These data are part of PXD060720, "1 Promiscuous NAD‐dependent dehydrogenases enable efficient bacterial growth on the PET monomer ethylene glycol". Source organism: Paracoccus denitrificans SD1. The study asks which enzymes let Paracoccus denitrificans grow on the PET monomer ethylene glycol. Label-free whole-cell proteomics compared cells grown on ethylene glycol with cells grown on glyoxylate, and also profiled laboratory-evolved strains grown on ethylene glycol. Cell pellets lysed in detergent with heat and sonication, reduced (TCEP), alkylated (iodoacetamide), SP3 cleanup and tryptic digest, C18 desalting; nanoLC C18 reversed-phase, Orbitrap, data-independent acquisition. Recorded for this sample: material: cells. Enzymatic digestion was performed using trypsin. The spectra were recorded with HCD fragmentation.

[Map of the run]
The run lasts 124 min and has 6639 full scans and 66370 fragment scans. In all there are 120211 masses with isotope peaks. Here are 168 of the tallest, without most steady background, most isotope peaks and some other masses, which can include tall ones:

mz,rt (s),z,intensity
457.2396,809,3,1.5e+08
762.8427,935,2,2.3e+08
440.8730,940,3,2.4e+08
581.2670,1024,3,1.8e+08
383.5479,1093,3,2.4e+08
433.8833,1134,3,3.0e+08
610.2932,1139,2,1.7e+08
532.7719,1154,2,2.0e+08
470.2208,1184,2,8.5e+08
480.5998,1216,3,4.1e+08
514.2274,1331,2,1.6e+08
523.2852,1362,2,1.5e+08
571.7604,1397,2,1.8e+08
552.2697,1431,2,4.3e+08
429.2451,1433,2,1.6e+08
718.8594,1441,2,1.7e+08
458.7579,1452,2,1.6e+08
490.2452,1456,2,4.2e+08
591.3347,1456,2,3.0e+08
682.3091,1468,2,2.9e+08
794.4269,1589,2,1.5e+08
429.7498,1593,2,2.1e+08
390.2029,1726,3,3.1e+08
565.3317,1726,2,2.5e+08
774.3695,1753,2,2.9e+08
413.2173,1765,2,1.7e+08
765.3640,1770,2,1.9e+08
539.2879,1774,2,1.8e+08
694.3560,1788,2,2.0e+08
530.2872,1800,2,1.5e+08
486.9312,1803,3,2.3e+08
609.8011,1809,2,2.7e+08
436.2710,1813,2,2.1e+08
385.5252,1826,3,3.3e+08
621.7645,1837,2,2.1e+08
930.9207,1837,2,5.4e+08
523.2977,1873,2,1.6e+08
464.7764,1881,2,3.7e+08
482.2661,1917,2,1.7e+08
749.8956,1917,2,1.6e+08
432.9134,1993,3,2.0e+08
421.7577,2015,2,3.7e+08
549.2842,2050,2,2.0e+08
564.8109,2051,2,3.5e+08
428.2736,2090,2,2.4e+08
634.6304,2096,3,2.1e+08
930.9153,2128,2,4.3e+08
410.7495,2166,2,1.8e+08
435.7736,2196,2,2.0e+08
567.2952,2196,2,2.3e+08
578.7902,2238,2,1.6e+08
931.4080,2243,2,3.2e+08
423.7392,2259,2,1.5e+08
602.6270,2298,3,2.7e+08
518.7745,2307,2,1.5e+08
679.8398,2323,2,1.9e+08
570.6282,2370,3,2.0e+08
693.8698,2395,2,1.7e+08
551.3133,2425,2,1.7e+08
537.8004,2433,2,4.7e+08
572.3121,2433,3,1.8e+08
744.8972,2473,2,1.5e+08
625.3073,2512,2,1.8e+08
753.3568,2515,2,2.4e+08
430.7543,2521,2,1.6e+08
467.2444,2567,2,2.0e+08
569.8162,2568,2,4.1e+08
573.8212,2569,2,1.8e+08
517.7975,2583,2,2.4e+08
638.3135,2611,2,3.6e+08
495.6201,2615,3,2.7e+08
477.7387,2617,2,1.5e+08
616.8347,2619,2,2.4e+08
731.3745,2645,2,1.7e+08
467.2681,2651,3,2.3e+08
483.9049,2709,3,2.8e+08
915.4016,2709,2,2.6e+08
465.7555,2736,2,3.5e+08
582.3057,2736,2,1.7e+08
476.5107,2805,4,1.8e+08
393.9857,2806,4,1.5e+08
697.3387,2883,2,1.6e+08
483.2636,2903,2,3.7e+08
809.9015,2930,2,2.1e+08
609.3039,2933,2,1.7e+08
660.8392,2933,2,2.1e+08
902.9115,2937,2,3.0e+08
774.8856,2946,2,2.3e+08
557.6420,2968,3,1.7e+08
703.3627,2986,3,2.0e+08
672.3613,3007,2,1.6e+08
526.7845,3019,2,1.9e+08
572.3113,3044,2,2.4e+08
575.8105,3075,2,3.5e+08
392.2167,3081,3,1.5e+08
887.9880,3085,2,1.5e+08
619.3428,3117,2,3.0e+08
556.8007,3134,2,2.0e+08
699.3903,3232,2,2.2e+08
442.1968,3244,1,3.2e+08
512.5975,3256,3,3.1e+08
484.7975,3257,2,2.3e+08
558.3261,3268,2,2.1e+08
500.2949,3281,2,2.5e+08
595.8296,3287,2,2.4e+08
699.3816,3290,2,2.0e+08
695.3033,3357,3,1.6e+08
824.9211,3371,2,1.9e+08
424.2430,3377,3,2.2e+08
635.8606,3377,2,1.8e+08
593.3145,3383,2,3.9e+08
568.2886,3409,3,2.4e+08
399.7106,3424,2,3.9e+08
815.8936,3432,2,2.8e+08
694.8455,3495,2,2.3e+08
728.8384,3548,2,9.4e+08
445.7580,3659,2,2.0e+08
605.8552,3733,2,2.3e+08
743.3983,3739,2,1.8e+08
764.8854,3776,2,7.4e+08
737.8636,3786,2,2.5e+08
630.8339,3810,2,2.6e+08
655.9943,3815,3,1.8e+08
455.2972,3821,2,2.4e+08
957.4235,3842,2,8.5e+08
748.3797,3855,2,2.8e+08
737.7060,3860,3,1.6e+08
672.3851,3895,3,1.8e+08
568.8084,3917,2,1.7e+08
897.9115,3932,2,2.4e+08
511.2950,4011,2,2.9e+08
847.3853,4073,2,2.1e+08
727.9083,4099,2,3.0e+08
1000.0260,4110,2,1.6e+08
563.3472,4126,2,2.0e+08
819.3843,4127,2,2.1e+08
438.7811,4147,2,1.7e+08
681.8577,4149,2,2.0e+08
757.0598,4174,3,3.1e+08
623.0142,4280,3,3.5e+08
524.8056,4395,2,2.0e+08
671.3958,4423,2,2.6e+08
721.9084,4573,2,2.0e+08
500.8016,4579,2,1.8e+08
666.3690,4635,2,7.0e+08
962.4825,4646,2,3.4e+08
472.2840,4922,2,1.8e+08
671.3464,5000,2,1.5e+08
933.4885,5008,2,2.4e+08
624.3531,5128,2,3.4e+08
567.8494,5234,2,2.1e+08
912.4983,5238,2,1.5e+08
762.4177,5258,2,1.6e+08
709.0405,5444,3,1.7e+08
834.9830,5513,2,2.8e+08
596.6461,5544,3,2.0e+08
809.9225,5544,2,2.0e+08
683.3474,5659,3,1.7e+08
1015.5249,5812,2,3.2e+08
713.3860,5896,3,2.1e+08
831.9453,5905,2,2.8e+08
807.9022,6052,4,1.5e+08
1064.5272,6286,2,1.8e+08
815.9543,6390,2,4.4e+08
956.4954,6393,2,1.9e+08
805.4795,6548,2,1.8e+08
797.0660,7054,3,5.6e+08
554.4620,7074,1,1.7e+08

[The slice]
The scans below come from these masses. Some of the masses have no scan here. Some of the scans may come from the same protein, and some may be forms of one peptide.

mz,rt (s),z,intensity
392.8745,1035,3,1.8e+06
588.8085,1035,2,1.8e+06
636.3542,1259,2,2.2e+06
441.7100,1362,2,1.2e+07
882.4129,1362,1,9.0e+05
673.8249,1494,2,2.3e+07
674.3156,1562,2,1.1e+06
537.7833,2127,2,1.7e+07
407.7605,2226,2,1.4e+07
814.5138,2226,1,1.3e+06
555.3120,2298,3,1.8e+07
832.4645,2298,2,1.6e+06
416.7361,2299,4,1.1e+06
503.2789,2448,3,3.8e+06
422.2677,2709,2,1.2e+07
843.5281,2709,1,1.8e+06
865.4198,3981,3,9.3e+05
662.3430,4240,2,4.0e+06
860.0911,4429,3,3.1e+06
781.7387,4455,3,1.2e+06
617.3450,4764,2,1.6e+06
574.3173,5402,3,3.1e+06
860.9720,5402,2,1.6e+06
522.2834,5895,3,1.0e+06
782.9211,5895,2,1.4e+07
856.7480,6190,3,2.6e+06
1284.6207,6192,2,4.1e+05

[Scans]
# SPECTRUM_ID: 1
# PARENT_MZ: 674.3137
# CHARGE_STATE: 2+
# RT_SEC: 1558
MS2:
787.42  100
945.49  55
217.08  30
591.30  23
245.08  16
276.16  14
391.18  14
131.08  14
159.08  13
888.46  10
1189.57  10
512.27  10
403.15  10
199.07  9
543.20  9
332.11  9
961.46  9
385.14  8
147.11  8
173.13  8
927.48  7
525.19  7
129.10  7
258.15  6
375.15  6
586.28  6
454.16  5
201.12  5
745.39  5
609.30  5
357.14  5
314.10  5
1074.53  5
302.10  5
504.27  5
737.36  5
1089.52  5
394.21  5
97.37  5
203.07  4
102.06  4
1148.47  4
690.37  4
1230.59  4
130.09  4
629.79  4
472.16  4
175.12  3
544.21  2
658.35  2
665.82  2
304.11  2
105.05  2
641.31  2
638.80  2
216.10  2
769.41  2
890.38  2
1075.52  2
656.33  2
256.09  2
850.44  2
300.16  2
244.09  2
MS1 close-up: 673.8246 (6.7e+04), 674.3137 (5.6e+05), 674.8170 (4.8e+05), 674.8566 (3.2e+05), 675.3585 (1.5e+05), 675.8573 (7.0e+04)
Candidate peptides:
1) ASN(+0.98)EGTPVSLDEK (very high)
Protein: Septum site-determining protein MinD (Pden_4712, A1BB79)
Fragment assignments: 102.06 is immonium E, 129.10 is y1-H2O, 130.09 is y1-NH3, 131.08 is a2, 147.11 is y1, 159.08 is b2, 173.13 is internal SL-CO, 201.12 is internal SL, 203.07 is internal SN(+0.98), 217.08 is internal N(+0.98)E-CO, 245.08 is internal N(+0.98)E, 256.09 is b3-H2O, 258.15 is y2-H2O, 276.16 is y2, 302.10 is internal N(+0.98)EG, 314.10 is internal SN(+0.98)E-H2O, 332.11 is internal SN(+0.98)E, 375.15 is a4, 385.14 is b4-H2O, 391.18 is y3, 394.21 is y7²⁺, 403.15 is b4, 504.27 is y4, 512.27 is internal PVSLD, 543.20 is b6-H2O, 586.28 is y11-H2O²⁺, 591.30 is y5, 629.79 is y12-H2O²⁺, 638.80 is y12²⁺, 641.31 is internal PVSLDE, 690.37 is y6, 769.41 is y7-H2O, 787.42 is y7, 888.46 is y8, 927.48 is y9-H2O, 945.49 is y9, 1074.53 is y10, 1189.57 is y11

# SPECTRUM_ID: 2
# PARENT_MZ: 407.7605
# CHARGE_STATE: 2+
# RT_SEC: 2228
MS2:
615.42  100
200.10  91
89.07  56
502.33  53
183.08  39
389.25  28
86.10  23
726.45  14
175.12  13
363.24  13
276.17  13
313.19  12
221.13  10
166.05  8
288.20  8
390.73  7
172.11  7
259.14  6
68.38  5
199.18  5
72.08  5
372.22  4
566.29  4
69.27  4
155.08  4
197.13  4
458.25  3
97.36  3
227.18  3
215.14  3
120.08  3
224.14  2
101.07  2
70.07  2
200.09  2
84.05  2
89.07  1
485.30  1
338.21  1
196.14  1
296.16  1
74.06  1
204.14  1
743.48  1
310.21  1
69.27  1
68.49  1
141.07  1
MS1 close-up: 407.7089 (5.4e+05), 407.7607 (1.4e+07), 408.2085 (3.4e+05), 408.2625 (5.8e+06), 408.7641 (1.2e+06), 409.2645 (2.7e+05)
Candidate peptides:
1) AQLLLTR (very high)
Protein: Septum site-determining protein MinD (Pden_4712, A1BB79)
Fragment assignments: 74.06 is immonium T, 84.05 is immonium Q-NH3, 86.10 is immonium L/I, 101.07 is immonium Q, 172.11 is a2, 175.12 is y1, 183.08 is b2-NH3, 197.13 is internal LT-H2O, 199.18 is internal LL-CO, 200.10 is b2, 215.14 is internal LT, 227.18 is internal LL, 259.14 is y2-NH3, 276.17 is y2, 296.16 is b3-NH3, 313.19 is b3, 363.24 is y6-H2O²⁺, 372.22 is y3-NH3, 389.25 is y3, 485.30 is y4-NH3, 502.33 is y4, 615.42 is y5, 726.45 is y6-NH3, 743.48 is y6

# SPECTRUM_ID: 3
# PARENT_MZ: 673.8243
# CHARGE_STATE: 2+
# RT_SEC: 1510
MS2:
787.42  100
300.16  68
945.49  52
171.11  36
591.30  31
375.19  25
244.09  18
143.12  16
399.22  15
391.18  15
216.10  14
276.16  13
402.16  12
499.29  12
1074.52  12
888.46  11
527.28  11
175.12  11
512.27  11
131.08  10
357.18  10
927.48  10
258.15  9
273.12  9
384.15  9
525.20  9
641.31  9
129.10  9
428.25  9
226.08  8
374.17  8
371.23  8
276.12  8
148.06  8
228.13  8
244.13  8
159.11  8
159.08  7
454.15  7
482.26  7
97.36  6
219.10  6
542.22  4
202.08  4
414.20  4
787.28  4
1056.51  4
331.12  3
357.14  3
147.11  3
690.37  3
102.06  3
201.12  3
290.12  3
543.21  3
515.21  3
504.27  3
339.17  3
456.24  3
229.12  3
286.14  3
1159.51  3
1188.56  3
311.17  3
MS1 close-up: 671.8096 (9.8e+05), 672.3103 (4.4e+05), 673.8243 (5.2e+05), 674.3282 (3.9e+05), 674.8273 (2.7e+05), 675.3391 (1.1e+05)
Relative to scan 1, this peptide measures about 0.98 Da lighter. The peaks in common include scan 1's y3, y4, y5, y6, y7, y8, y9 and y10. Shifted by that mass: scan 1's b4 to 402.16, y11 to 1188.56.
Candidate peptides:
1) ASNEGTPVSLDEK (very high)
Protein: Septum site-determining protein MinD (Pden_4712, A1BB79)
Fragment assignments: 102.06 is immonium E, 129.10 is y1-H2O, 131.08 is a2, 147.11 is y1, 159.08 is b2, 201.12 is internal SL, 202.08 is internal SN, 216.10 is internal NE-CO, 226.08 is internal NE-H2O, 229.12 is internal LD, 244.09 is internal NE, 258.15 is y2-H2O, 273.12 is b3, 276.16 is y2, 331.12 is internal SNE, 374.17 is a4, 384.15 is b4-H2O, 391.18 is y3, 402.16 is b4, 504.27 is y4, 512.27 is internal PVSLD, 542.22 is b6-H2O, 543.21 is b6-NH3, 591.30 is y5, 641.31 is internal PVSLDE, 690.37 is y6, 787.42 is y7, 888.46 is y8, 927.48 is y9-H2O, 945.49 is y9, 1074.52 is y10, 1188.56 is y11

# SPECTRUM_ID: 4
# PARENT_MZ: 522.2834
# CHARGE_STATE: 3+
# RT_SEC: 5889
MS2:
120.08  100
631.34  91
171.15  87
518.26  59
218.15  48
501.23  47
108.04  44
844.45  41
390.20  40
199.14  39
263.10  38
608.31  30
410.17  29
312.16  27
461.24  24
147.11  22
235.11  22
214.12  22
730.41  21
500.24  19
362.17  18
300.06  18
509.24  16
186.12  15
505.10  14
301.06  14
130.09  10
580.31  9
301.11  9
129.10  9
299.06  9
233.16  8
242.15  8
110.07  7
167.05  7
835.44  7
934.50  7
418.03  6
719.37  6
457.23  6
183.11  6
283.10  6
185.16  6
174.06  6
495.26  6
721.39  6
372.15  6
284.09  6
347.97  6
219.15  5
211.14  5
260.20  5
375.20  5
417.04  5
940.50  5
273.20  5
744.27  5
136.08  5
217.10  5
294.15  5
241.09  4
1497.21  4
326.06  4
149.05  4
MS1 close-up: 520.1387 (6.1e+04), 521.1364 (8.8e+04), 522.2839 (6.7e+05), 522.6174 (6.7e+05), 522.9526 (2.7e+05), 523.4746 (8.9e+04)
Candidate peptides:
1) VVFDFINVIQGDAK (very high)
Protein: Septum site-determining protein MinD (Pden_4712, A1BB79)
Fragment assignments: 120.08 is immonium F, 129.10 is y1-H2O, 130.09 is y1-NH3, 147.11 is y1, 171.15 is a2, 186.12 is internal NV-CO, 199.14 is b2, 214.12 is internal NV, 218.15 is y2, 235.11 is internal FD-CO, 242.15 is internal IQ, 263.10 is internal FD, 301.11 is internal QGD, 362.17 is internal VFD, 372.15 is internal QGDA, 390.20 is y4, 410.17 is internal FDF, 461.24 is b4, 500.24 is y5-H2O, 501.23 is y5-NH3, 509.24 is internal VFDF, 518.26 is y5, 580.31 is a5, 608.31 is b5, 631.34 is y6, 721.39 is b6, 730.41 is y7, 835.44 is b7, 844.45 is y8, 934.50 is b8, 940.50 is y9-NH3

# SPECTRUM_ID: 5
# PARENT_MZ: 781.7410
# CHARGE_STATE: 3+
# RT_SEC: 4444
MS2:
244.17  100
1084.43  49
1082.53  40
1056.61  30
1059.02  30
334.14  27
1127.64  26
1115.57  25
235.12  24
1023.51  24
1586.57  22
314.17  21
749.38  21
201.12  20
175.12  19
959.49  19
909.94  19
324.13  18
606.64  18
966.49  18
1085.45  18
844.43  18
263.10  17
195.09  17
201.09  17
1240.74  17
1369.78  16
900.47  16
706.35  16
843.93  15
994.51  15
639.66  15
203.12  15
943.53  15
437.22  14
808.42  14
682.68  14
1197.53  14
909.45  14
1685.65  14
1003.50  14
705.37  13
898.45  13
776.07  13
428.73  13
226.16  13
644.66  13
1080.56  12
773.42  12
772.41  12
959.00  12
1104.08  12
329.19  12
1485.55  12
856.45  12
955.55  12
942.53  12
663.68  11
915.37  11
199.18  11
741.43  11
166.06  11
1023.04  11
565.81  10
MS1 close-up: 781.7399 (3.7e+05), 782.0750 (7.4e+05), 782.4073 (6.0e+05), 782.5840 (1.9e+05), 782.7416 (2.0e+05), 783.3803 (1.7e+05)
Candidate peptides: unidentified

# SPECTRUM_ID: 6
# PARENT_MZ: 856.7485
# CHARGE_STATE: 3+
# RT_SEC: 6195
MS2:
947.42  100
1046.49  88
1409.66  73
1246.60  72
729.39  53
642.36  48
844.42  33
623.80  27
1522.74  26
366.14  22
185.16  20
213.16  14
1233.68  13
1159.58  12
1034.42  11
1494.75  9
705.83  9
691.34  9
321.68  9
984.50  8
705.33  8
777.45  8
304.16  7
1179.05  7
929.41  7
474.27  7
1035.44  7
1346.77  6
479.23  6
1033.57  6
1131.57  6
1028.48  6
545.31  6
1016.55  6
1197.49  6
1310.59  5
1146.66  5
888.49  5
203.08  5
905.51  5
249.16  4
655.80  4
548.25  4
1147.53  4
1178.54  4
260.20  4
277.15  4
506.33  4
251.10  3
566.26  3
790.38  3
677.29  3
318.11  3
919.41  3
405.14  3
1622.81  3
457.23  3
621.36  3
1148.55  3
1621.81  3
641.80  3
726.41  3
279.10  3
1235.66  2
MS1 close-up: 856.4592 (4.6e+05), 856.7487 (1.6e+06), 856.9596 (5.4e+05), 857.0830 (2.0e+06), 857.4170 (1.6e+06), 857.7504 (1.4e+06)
Candidate peptides:
1) VLDELREEFDYIVCDSPAGIER (high)
Protein: Septum site-determining protein MinD (Pden_4712, A1BB79)
Fragment assignments: 185.16 is a2, 203.08 is internal VC, 213.16 is b2, 249.16 is internal YI-CO, 251.10 is internal DY-CO, 277.15 is internal YI, 279.10 is internal DY, 304.16 is y2, 318.11 is internal VCD, 321.68 is y6²⁺, 405.14 is internal VCDS, 457.23 is b4, 474.27 is y4, 545.31 is y5, 623.80 is b10²⁺, 642.36 is y6, 705.33 is b11²⁺, 705.83 is b11²⁺+i, 726.41 is b6, 729.39 is y7, 844.42 is y8, 929.41 is y9-H2O, 947.42 is y9, 984.50 is b8, 1028.48 is y10-H2O, 1046.49 is y10, 1131.57 is b9, 1159.58 is y11, 1178.54 is y20²⁺, 1179.05 is y20²⁺+i, 1246.60 is b10, 1409.66 is b11, 1494.75 is a12, 1522.74 is b12, 1621.81 is b13, 1622.81 is b13+i

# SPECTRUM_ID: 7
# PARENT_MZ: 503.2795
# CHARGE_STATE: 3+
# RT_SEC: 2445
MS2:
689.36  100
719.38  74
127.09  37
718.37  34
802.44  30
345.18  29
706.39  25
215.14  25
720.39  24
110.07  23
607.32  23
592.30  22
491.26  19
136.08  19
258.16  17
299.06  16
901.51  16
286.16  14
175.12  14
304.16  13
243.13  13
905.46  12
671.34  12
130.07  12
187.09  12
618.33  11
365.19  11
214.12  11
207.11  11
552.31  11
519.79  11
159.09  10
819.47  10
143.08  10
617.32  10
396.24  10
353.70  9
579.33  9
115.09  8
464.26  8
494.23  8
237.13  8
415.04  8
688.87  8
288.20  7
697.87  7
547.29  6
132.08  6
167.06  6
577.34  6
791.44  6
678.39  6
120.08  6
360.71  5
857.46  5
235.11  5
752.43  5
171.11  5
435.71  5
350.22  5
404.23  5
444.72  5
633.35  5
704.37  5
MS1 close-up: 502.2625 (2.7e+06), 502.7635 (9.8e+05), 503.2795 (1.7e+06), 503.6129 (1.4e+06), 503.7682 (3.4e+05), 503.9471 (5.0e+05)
Candidate peptides:
1) LENLHVLPTSQTR (very high)
Protein: Septum site-determining protein MinD (Pden_4712, A1BB79)
Fragment assignments: 110.07 is immonium H, 175.12 is y1, 215.14 is a2, 237.13 is internal HV, 243.13 is b2, 304.16 is b5²⁺, 345.18 is y6²⁺, 350.22 is internal LHV, 353.70 is b6²⁺, 365.19 is internal NLH, 404.23 is y3, 464.26 is internal NLHV, 491.26 is y4, 494.23 is internal ENLH, 519.79 is y9²⁺, 579.33 is a5, 592.30 is y5, 607.32 is b5, 633.35 is y11²⁺, 671.34 is y6-H2O, 678.39 is a6, 688.87 is y12-H2O²⁺, 689.36 is y6, 697.87 is y12²⁺, 706.39 is b6, 802.44 is y7, 819.47 is b7, 901.51 is y8

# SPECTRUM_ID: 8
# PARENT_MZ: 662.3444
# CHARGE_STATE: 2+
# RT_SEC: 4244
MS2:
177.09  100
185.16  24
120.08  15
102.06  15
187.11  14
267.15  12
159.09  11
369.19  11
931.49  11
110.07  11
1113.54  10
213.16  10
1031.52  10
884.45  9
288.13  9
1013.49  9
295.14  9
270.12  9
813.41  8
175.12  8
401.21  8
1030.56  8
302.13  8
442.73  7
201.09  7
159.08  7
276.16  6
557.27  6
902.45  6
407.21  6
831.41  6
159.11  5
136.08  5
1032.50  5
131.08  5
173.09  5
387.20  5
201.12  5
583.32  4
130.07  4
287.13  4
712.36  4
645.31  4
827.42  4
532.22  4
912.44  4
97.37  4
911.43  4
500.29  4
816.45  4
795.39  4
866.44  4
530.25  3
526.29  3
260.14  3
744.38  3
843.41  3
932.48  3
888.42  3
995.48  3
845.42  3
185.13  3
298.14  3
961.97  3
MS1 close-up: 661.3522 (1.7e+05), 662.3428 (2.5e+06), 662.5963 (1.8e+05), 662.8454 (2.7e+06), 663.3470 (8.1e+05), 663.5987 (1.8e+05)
Candidate peptides: no reliable match

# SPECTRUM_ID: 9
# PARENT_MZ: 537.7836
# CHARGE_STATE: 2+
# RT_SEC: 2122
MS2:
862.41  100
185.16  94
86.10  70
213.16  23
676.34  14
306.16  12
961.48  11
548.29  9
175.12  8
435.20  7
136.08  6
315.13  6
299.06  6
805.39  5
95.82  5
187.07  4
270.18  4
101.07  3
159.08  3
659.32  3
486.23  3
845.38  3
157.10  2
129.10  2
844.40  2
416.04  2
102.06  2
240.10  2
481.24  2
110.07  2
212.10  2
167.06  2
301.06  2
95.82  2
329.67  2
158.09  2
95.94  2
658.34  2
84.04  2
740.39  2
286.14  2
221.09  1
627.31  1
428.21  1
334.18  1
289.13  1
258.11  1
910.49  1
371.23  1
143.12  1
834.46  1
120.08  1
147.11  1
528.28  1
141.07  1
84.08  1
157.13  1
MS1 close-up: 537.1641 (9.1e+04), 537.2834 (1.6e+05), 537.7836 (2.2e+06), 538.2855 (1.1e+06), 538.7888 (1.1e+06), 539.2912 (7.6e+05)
Candidate peptides:
1) LVGEQIEMR (very high)
Protein: Septum site-determining protein MinD (Pden_4712, A1BB79)
Fragment assignments: 84.04 is immonium E-H2O, 86.10 is immonium L/I, 101.07 is immonium Q, 102.06 is immonium E, 129.10 is internal VG-CO, 157.10 is internal VG, 158.09 is y1-NH3, 159.08 is internal GE-CO, 175.12 is y1, 185.16 is a2, 187.07 is internal GE, 213.16 is b2, 240.10 is internal EQ-H2O, 258.11 is internal EQ, 270.18 is b3, 286.14 is internal VGE, 289.13 is y2-NH3, 306.16 is y2, 315.13 is internal GEQ, 329.67 is y5-H2O²⁺, 428.21 is internal GEQI, 435.20 is y3, 481.24 is y8²⁺, 548.29 is y4, 658.34 is y5-H2O, 659.32 is y5-NH3, 676.34 is y5, 805.39 is y6, 844.40 is y7-H2O, 845.38 is y7-NH3, 862.41 is y7, 961.48 is y8

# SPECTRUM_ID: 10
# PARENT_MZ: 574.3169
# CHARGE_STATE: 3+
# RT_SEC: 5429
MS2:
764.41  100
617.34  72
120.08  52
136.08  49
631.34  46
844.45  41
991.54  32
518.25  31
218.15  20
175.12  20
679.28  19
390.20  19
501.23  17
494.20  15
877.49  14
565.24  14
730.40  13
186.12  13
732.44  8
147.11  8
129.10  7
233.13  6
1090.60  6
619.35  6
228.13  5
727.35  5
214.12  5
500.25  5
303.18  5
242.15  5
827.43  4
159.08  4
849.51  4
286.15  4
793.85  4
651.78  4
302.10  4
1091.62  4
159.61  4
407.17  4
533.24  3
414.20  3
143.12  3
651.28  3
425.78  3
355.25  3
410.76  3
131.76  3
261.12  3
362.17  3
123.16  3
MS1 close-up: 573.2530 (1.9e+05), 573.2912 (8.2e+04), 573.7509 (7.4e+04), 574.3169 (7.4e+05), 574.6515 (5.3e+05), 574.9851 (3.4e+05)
Against scan 4, this peptide measures about 156.10 Da heavier. Recurring here: that scan's y1, y2, y4, y5, y6, y7 and y8. Shifted by that mass: scan 4's b2 to 355.25 (b3 here), b4 to 617.34 (b5 here), b5 to 764.41 (b6 here), b6 to 877.49 (b7 here), b7 to 991.54 (b8 here).
Candidate peptides:
1) RVVFDFINVIQGDAK (very high)
Protein: Septum site-determining protein MinD (Pden_4712, A1BB79)
Fragment assignments: 120.08 is b2-NH3²⁺, 129.10 is y1-H2O, 147.11 is y1, 186.12 is internal NV-CO, 214.12 is internal NV, 218.15 is y2, 228.13 is internal IN, 242.15 is internal IQ, 355.25 is b3, 362.17 is internal VFD, 390.20 is y4, 414.20 is internal IQGD, 500.25 is y5-H2O, 501.23 is y5-NH3, 518.25 is y5, 617.34 is b5, 631.34 is y6, 730.40 is y7, 764.41 is b6, 827.43 is y8-NH3, 844.45 is y8, 877.49 is b7, 991.54 is b8, 1090.60 is b9

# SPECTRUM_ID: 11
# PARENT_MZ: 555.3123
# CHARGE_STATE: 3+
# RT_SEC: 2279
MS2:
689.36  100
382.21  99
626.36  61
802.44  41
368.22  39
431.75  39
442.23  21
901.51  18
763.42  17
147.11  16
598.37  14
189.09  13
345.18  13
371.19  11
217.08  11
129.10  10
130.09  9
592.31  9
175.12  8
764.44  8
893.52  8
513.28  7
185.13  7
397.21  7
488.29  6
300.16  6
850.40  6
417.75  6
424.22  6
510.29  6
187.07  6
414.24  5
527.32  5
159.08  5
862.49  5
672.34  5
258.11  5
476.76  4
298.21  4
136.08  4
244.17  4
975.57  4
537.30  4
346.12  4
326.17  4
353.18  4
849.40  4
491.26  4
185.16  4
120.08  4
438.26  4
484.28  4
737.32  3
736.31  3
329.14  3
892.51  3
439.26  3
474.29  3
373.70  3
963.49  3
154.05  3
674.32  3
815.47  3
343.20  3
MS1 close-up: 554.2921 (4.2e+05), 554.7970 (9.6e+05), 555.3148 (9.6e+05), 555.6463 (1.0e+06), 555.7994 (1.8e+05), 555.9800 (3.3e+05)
Compared with scan 7, this peptide measures about 156.10 Da heavier. Recurring here: scan 7's y1, y4, y5, y6, y6²⁺, y7 and y8. Moved by the same mass, divided by the ion's charge: scan 7's b5 to 763.42 (b6 here), b5²⁺ to 382.21 (b6²⁺ here), b6 to 862.49 (b7 here), b6²⁺ to 431.75 (b7²⁺ here), b7 to 975.57 (b8 here).
Candidate peptides:
1) RLENLHVLPTSQTR (very high)
Protein: Septum site-determining protein MinD (Pden_4712, A1BB79)
Fragment assignments: 175.12 is y1, 189.09 is internal TS, 345.18 is y6²⁺, 373.70 is b6-NH3²⁺, 382.21 is b6²⁺, 431.75 is b7²⁺, 488.29 is b8²⁺, 491.26 is y4, 513.28 is b4, 592.31 is y5, 598.37 is a5, 626.36 is b5, 672.34 is y6-NH3, 689.36 is y6, 763.42 is b6, 802.44 is y7, 862.49 is b7, 901.51 is y8, 975.57 is b8
Another precursor seems to contribute: SEEFKDIIK, 2+, precursor 554.80. Ions: 147.11 is y1, 217.08 is b2, 346.12 is b3, 736.31 is b6, 849.40 is b7, 892.51 is y7

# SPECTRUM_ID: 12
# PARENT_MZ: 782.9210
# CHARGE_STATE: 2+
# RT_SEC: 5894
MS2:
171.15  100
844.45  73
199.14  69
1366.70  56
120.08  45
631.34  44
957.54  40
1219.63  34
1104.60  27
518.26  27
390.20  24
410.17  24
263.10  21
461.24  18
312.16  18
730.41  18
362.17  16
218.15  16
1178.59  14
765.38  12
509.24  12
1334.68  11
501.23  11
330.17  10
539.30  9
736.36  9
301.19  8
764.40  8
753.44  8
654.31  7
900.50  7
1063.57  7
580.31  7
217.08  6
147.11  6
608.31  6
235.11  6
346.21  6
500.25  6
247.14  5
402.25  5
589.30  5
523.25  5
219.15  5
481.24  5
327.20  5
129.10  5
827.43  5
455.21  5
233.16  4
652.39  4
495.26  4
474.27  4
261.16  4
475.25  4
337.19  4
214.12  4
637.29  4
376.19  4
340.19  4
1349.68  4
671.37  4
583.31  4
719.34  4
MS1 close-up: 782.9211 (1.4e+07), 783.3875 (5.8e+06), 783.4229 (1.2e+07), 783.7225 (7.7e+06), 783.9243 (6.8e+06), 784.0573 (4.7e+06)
Same neutral mass as scan 4, at another charge and at about the same time. The peaks in common include that scan's b5, y1, y2, y4, y5, y6, y7 and y8.
Candidate peptides:
1) VVFDFINVIQGDAK (very high)
Protein: Septum site-determining protein MinD (Pden_4712, A1BB79)
Fragment assignments: 120.08 is immonium F, 129.10 is y1-H2O, 147.11 is y1, 171.15 is a2, 199.14 is b2, 214.12 is internal NV, 218.15 is y2, 219.15 is internal VF-CO, 233.16 is internal FI-CO, 235.11 is internal FD-CO, 247.14 is internal VF, 261.16 is internal FI, 263.10 is internal FD, 327.20 is internal INV, 346.21 is b3, 362.17 is internal VFD, 376.19 is internal DFI, 390.20 is y4, 410.17 is internal FDF, 461.24 is b4, 474.27 is internal FINV, 500.25 is y5-H2O, 501.23 is y5-NH3, 509.24 is internal VFDF, 518.26 is y5, 523.25 is internal FDFI, 580.31 is a5, 608.31 is b5, 631.34 is y6, 730.41 is y7, 827.43 is y8-NH3, 844.45 is y8, 957.54 is y9, 1104.60 is y10, 1219.63 is y11, 1349.68 is y12-NH3, 1366.70 is y12
Another precursor seems to contribute: DTLVEQAEQGVDYFTIHAGVR, 3+, precursor 783.39. Ions: 217.08 is b2, 330.17 is b3, 402.25 is y4, 539.30 is y5, 652.39 is y6, 753.44 is y7, 900.50 is y8, 1063.57 is y9, 1178.59 is y10, 1334.68 is y12

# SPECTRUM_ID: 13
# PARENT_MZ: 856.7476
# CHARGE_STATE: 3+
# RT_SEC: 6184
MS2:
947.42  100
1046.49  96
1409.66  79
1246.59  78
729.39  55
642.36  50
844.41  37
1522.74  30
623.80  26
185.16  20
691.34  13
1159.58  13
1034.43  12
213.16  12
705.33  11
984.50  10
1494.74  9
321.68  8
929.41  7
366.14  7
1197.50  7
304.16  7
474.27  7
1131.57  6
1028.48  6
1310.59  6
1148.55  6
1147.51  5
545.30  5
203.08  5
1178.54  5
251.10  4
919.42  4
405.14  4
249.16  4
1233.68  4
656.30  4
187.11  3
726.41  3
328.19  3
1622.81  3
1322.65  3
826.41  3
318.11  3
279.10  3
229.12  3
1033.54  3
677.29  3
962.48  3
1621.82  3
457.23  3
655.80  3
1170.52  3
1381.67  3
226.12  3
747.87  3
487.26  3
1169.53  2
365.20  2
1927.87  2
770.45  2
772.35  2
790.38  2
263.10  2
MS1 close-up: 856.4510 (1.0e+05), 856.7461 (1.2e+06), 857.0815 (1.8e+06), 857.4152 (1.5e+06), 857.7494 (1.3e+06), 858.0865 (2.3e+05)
The same precursor as scan 6 and at about the same time. Shared peaks include that scan's y6, y6²⁺, y7, y8, y9, y10, y11 and y20²⁺.
Candidate peptides:
1) VLDELREEFDYIVCDSPAGIER (high)
Protein: Septum site-determining protein MinD (Pden_4712, A1BB79)
Fragment assignments: 185.16 is a2, 203.08 is internal VC, 213.16 is b2, 226.12 is internal PAG, 229.12 is internal LD, 251.10 is internal DY-CO, 263.10 is internal FD, 279.10 is internal DY, 304.16 is y2, 318.11 is internal VCD, 321.68 is y6²⁺, 328.19 is b3, 365.20 is y7²⁺, 405.14 is internal VCDS, 457.23 is b4, 474.27 is y4, 545.30 is y5, 623.80 is b10²⁺, 642.36 is y6, 705.33 is b11²⁺, 726.41 is b6, 729.39 is y7, 826.41 is y8-H2O, 844.41 is y8, 929.41 is y9-H2O, 947.42 is y9, 984.50 is b8, 1028.48 is y10-H2O, 1046.49 is y10, 1131.57 is b9, 1159.58 is y11, 1169.53 is y20-H2O²⁺, 1178.54 is y20²⁺, 1246.59 is b10, 1322.65 is y12, 1381.67 is a11, 1409.66 is b11, 1494.74 is a12, 1522.74 is b12, 1621.82 is b13, 1622.81 is b13+i

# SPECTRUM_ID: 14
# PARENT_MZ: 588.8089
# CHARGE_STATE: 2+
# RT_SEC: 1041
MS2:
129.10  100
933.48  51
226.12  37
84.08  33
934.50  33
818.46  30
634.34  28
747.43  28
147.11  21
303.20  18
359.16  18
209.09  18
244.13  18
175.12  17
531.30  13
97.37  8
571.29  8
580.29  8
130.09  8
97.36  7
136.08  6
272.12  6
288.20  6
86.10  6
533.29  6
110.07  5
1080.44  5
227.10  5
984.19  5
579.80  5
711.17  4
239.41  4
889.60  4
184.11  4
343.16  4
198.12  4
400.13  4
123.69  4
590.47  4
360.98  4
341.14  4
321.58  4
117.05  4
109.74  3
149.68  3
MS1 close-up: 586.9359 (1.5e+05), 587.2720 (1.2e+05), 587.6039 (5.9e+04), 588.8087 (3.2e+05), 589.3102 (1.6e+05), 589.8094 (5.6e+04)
Candidate peptides:
1) DKDALTTEGVK (very high)
Protein: Septum site-determining protein MinD (Pden_4712, A1BB79)
Fragment assignments: 84.08 is immonium K-NH3, 86.10 is immonium L/I, 129.10 is y1-H2O, 130.09 is y1-NH3, 147.11 is y1, 226.12 is b2-H2O, 227.10 is b2-NH3, 244.13 is b2, 303.20 is y3, 341.14 is b3-H2O, 359.16 is b3, 531.30 is y10²⁺, 533.29 is y5, 579.80 is precursor-H2O²⁺, 580.29 is precursor-NH3²⁺, 634.34 is y6, 747.43 is y7, 818.46 is y8, 933.48 is y9

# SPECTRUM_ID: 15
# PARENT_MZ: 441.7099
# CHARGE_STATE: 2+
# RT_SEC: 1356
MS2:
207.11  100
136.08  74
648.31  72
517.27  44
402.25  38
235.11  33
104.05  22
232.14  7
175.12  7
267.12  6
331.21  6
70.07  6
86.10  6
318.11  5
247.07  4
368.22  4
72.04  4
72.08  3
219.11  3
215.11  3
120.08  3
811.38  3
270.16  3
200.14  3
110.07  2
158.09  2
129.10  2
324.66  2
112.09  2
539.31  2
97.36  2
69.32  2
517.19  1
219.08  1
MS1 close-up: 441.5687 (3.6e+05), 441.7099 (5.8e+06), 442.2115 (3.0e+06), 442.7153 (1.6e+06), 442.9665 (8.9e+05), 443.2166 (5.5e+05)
Candidate peptides:
1) AYMDAVGR (very high)
Protein: Septum site-determining protein MinD (Pden_4712, A1BB79)
Fragment assignments: 72.08 is immonium V, 104.05 is immonium M, 112.09 is immonium R-NH3, 136.08 is immonium Y, 158.09 is y1-NH3, 175.12 is y1, 207.11 is a2, 215.11 is y2-NH3, 219.08 is internal MD-CO, 232.14 is y2, 235.11 is b2, 247.07 is internal MD, 318.11 is internal MDA, 324.66 is y6²⁺, 331.21 is y3, 402.25 is y4, 517.27 is y5, 648.31 is y6, 811.38 is y7

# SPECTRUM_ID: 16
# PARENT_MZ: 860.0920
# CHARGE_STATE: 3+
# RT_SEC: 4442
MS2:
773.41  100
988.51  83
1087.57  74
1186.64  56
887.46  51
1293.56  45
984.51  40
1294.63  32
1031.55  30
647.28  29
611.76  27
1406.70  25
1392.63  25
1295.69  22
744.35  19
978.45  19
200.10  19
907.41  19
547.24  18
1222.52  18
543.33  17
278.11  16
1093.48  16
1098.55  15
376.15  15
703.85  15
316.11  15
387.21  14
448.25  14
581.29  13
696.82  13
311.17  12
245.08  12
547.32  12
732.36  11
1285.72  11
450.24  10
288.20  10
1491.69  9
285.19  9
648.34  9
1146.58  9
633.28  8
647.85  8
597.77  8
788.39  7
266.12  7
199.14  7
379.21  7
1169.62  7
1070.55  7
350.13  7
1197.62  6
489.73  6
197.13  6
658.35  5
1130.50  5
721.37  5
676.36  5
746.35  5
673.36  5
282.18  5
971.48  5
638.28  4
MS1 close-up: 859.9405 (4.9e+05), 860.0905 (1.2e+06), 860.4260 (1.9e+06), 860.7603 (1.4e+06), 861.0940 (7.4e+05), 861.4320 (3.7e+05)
Candidate peptides:
1) GAHLAMYYADEAVVVTNPEVSSVR (very high)
Protein: Septum site-determining protein MinD (Pden_4712, A1BB79)
Fragment assignments: 199.14 is internal VV, 245.08 is internal DE, 266.12 is b3, 316.11 is internal ADE, 350.13 is internal YAD, 379.21 is b4, 387.21 is y7²⁺, 448.25 is y4, 450.24 is b5, 489.73 is b9²⁺, 547.24 is b10²⁺, 547.32 is y5, 581.29 is b6, 611.76 is b11²⁺, 638.28 is b12-H2O²⁺, 647.28 is b12²⁺, 658.35 is y6-H2O, 676.36 is y6, 696.82 is b13²⁺, 744.35 is b7, 746.35 is b14²⁺, 773.41 is y7, 887.46 is y8, 907.41 is b8, 971.48 is y9-NH3, 978.45 is b9, 988.51 is y9, 1070.55 is y10-NH3, 1087.57 is y10, 1093.48 is b10, 1169.62 is y11-NH3, 1186.64 is y11, 1222.52 is b11, 1285.72 is y12, 1293.56 is b12, 1392.63 is b13, 1491.69 is b14
Another precursor seems to contribute: GGYFPVNPVDAAQDIR, 2+, precursor 859.93. Ions: 278.11 is b3, 288.20 is y2, 673.36 is y6, 788.39 is y7, 984.51 is y9, 1098.55 is y10, 1197.62 is y11

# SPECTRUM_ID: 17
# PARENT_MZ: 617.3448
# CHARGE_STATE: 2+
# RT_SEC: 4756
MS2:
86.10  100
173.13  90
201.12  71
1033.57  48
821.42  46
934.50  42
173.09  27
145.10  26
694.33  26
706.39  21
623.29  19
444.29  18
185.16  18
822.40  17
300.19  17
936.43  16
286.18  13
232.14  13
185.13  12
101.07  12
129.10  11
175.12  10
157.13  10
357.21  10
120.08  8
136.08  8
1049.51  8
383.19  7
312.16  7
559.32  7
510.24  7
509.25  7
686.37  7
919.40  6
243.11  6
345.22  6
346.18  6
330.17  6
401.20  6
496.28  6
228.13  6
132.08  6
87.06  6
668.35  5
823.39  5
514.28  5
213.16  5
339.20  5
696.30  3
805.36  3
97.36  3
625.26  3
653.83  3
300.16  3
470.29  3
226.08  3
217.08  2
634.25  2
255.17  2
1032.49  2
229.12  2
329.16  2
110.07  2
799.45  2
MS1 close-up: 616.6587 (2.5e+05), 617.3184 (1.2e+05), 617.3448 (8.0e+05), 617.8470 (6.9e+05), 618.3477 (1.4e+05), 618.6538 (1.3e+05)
Candidate peptides:
1) TVVIDFDVGLR (very high)
Protein: Septum site-determining protein MinD (Pden_4712, A1BB79)
Fragment assignments: 86.10 is immonium L/I, 120.08 is immonium F, 173.13 is a2, 175.12 is y1, 185.16 is internal VI-CO, 201.12 is b2, 213.16 is internal VI, 229.12 is internal ID, 300.19 is b3, 345.22 is y3, 444.29 is y4, 559.32 is y5, 706.39 is y6, 821.42 is y7, 934.50 is y8, 1033.57 is y9
Another precursor seems to contribute: TAIALDTILNQANYNGR, 3+, precursor 616.66. Ions: 173.09 is b2, 232.14 is y2, 286.18 is b3, 346.18 is y3, 357.21 is b4, 470.29 is b5, 509.25 is y4, 623.29 is y5, 686.37 is b7, 694.33 is y6, 799.45 is b8, 936.43 is y8, 1049.51 is y9

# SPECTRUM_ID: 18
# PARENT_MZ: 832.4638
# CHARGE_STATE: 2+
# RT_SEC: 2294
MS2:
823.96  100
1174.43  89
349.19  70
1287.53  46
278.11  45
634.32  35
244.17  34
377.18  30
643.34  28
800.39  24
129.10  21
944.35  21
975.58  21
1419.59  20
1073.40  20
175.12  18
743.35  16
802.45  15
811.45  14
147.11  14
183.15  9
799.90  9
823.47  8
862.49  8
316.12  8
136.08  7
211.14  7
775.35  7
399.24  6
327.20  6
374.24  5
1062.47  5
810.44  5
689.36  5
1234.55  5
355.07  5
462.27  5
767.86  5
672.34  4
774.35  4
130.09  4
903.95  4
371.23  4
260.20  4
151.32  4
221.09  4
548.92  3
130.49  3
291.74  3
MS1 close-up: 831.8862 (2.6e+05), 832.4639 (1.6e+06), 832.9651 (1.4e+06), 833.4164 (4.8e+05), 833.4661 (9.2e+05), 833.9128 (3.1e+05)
Same neutral mass as scan 11, at another charge and at about the same time. Shared peaks include that scan's b7, b8, y1, y6 and y7.
Candidate peptides:
1) RLENLHVLPTSQTR (high)
Protein: Septum site-determining protein MinD (Pden_4712, A1BB79)
Fragment assignments: 175.12 is y1, 399.24 is b3, 672.34 is y6-NH3, 689.36 is y6, 802.45 is y7, 823.47 is precursor-H2O²⁺, 823.96 is precursor-NH3²⁺, 862.49 is b7, 975.58 is b8

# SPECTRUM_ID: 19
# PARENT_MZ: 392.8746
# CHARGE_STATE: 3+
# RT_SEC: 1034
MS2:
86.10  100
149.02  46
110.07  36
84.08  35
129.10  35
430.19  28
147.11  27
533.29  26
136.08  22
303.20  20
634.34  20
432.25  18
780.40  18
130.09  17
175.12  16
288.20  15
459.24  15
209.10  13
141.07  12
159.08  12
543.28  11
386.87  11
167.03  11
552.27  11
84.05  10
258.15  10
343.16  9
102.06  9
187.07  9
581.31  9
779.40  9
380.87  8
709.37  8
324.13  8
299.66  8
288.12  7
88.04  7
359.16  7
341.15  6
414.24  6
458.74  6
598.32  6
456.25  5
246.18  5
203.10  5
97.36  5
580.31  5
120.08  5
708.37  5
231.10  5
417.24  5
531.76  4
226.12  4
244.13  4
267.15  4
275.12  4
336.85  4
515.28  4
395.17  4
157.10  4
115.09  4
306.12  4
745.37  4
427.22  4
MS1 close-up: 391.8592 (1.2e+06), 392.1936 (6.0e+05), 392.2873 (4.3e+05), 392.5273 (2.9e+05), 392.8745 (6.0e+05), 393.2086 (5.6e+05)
The same neutral mass as scan 14, at another charge and at about the same time. Recurring here: scan 14's b2, b3, y1, y3, y5 and y6.
Candidate peptides:
1) DKDALTTEGVK (very high)
Protein: Septum site-determining protein MinD (Pden_4712, A1BB79)
Fragment assignments: 84.05 is immonium E-H2O, 84.08 is immonium K-NH3, 86.10 is immonium L/I, 88.04 is a1, 102.06 is immonium E, 129.10 is y1-H2O, 130.09 is y1-NH3, 147.11 is y1, 157.10 is internal GV, 203.10 is internal TT, 226.12 is b2-H2O, 231.10 is internal TE, 244.13 is b2, 246.18 is y2, 258.15 is y5-H2O²⁺, 267.15 is y5²⁺, 288.12 is internal TEG, 303.20 is y3, 341.15 is b3-H2O, 359.16 is b3, 386.87 is precursor-H2O³⁺, 414.24 is y4-H2O, 430.19 is b4, 432.25 is y4, 458.74 is y9-NH3²⁺, 515.28 is y5-H2O, 533.29 is y5, 543.28 is b5, 634.34 is y6, 745.37 is b7
Another precursor seems to contribute: ADAHAQYEIR, 3+, precursor 391.86. Ions: 175.12 is y1, 187.07 is b2, 288.20 is y2, 395.17 is b4, 417.24 is y3, 580.31 is y4, 708.37 is y5, 779.40 is y6

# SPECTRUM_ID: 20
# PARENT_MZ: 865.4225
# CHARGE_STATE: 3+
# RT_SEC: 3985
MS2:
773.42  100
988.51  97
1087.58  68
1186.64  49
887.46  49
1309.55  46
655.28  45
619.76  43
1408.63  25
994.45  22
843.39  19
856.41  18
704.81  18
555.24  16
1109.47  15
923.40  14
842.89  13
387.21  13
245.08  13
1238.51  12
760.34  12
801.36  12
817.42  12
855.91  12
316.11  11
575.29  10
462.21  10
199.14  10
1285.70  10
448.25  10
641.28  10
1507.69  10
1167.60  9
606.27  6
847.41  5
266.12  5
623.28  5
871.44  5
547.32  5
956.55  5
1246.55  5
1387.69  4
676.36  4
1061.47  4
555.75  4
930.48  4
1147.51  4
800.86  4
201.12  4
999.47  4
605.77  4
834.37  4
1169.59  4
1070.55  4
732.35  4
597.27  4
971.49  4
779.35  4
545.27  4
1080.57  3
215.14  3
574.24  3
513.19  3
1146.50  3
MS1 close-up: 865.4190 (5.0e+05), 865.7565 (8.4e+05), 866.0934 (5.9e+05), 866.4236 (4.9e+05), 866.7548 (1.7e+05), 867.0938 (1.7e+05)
Compared with scan 16, the neutral mass is about 15.99 Da heavier. Shared peaks include scan 16's y6, y7, y7²⁺, y8, y9, y10, y11 and y12. Moved by the same mass, divided by the ion's charge: scan 16's b7 to 760.34, b8 to 923.40, b9 to 994.45, b10 to 1109.47, b10²⁺ to 555.24.
Candidate peptides:
1) GAHLAM(+15.99)YYADEAVVVTNPEVSSVR (very high)
Protein: Septum site-determining protein MinD (Pden_4712, A1BB79)
Fragment assignments: 199.14 is internal VV, 201.12 is internal VT, 245.08 is internal DE, 266.12 is b3, 316.11 is internal ADE, 387.21 is y7²⁺, 448.25 is y4, 462.21 is b8²⁺, 513.19 is internal YYAD, 547.32 is y5, 555.24 is b10²⁺, 619.76 is b11²⁺, 655.28 is b12²⁺, 676.36 is y6, 704.81 is b13²⁺, 732.35 is a7, 760.34 is b7, 773.42 is y7, 887.46 is y8, 923.40 is b8, 971.49 is y9-NH3, 988.51 is y9, 994.45 is b9, 1070.55 is y10-NH3, 1087.58 is y10, 1109.47 is b10, 1186.64 is y11, 1238.51 is b11, 1285.70 is y12, 1309.55 is b12, 1408.63 is b13, 1507.69 is b14

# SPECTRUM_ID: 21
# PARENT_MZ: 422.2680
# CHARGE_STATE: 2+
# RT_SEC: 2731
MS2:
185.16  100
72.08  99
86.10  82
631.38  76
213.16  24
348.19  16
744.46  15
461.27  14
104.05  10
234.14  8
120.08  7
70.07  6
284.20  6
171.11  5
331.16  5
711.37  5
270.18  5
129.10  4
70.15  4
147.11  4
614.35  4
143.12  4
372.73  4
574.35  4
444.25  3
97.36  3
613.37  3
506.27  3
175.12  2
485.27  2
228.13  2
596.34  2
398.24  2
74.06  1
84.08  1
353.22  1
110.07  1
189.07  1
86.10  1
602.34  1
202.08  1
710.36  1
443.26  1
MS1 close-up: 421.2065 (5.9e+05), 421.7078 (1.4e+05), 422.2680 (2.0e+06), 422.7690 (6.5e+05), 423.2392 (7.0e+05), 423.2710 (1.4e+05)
Candidate peptides:
1) VLGLLNSK (very high)
Protein: Septum site-determining protein MinD (Pden_4712, A1BB79)
Fragment assignments: 72.08 is immonium V, 84.08 is immonium K-NH3, 86.10 is immonium L/I, 129.10 is y1-H2O, 143.12 is internal LG-CO, 147.11 is y1, 171.11 is internal LG, 185.16 is a2, 202.08 is internal NS, 213.16 is b2, 228.13 is internal LN, 234.14 is y2, 270.18 is b3, 284.20 is internal LGL, 331.16 is y3-NH3, 348.19 is y3, 372.73 is y7²⁺, 398.24 is internal GLLN, 444.25 is y4-NH3, 461.27 is y4, 574.35 is y5, 613.37 is y6-H2O, 614.35 is y6-NH3, 631.38 is y6, 744.46 is y7

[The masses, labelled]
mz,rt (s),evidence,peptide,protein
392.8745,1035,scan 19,DKDALTTEGVK,Septum site-determining protein MinD (A1BB79)
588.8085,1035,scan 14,DKDALTTEGVK,Septum site-determining protein MinD (A1BB79)
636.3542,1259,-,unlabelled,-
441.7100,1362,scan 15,AYMDAVGR,Septum site-determining protein MinD (A1BB79)
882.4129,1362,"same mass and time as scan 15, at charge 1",AYMDAVGR,Septum site-determining protein MinD (A1BB79)
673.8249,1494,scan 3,ASNEGTPVSLDEK,Septum site-determining protein MinD (A1BB79)
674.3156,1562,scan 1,ASN(+0.98)EGTPVSLDEK,Septum site-determining protein MinD (A1BB79)
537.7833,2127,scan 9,LVGEQIEMR,Septum site-determining protein MinD (A1BB79)
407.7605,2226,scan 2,AQLLLTR,Septum site-determining protein MinD (A1BB79)
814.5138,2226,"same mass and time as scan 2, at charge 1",AQLLLTR,Septum site-determining protein MinD (A1BB79)
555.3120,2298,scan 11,RLENLHVLPTSQTR,Septum site-determining protein MinD (A1BB79)
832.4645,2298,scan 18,RLENLHVLPTSQTR,Septum site-determining protein MinD (A1BB79)
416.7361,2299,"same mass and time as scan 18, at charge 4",RLENLHVLPTSQTR,Septum site-determining protein MinD (A1BB79)
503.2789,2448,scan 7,LENLHVLPTSQTR,Septum site-determining protein MinD (A1BB79)
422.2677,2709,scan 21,VLGLLNSK,Septum site-determining protein MinD (A1BB79)
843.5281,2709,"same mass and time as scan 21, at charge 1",VLGLLNSK,Septum site-determining protein MinD (A1BB79)
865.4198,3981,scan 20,GAHLAM(+15.99)YYADEAVVVTNPEVSSVR,Septum site-determining protein MinD (A1BB79)
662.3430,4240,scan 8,unlabelled,-
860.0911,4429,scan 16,GAHLAMYYADEAVVVTNPEVSSVR,Septum site-determining protein MinD (A1BB79)
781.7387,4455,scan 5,unlabelled,-
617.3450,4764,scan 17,TVVIDFDVGLR,Septum site-determining protein MinD (A1BB79)
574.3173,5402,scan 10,RVVFDFINVIQGDAK,Septum site-determining protein MinD (A1BB79)
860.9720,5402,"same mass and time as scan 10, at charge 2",RVVFDFINVIQGDAK,Septum site-determining protein MinD (A1BB79)
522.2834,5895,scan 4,VVFDFINVIQGDAK,Septum site-determining protein MinD (A1BB79)
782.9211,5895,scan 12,VVFDFINVIQGDAK,Septum site-determining protein MinD (A1BB79)
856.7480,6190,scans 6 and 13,VLDELREEFDYIVCDSPAGIER,Septum site-determining protein MinD (A1BB79)
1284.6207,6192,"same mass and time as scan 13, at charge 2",VLDELREEFDYIVCDSPAGIER,Septum site-determining protein MinD (A1BB79)

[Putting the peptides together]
- Scans 1, 2, 3, 4, 6, 7, 9, 10, 11, 12, 13, 14, 15, 16, 17, 18, 19, 20 and 21: 13 peptides of Septum site-determining protein MinD (Pden_4712, A1BB79). These scans cover residues 6-16, 27-41, 51-75, 77-122, 127-134, 148-154, 192-204 and 210-226 of its 245 residues.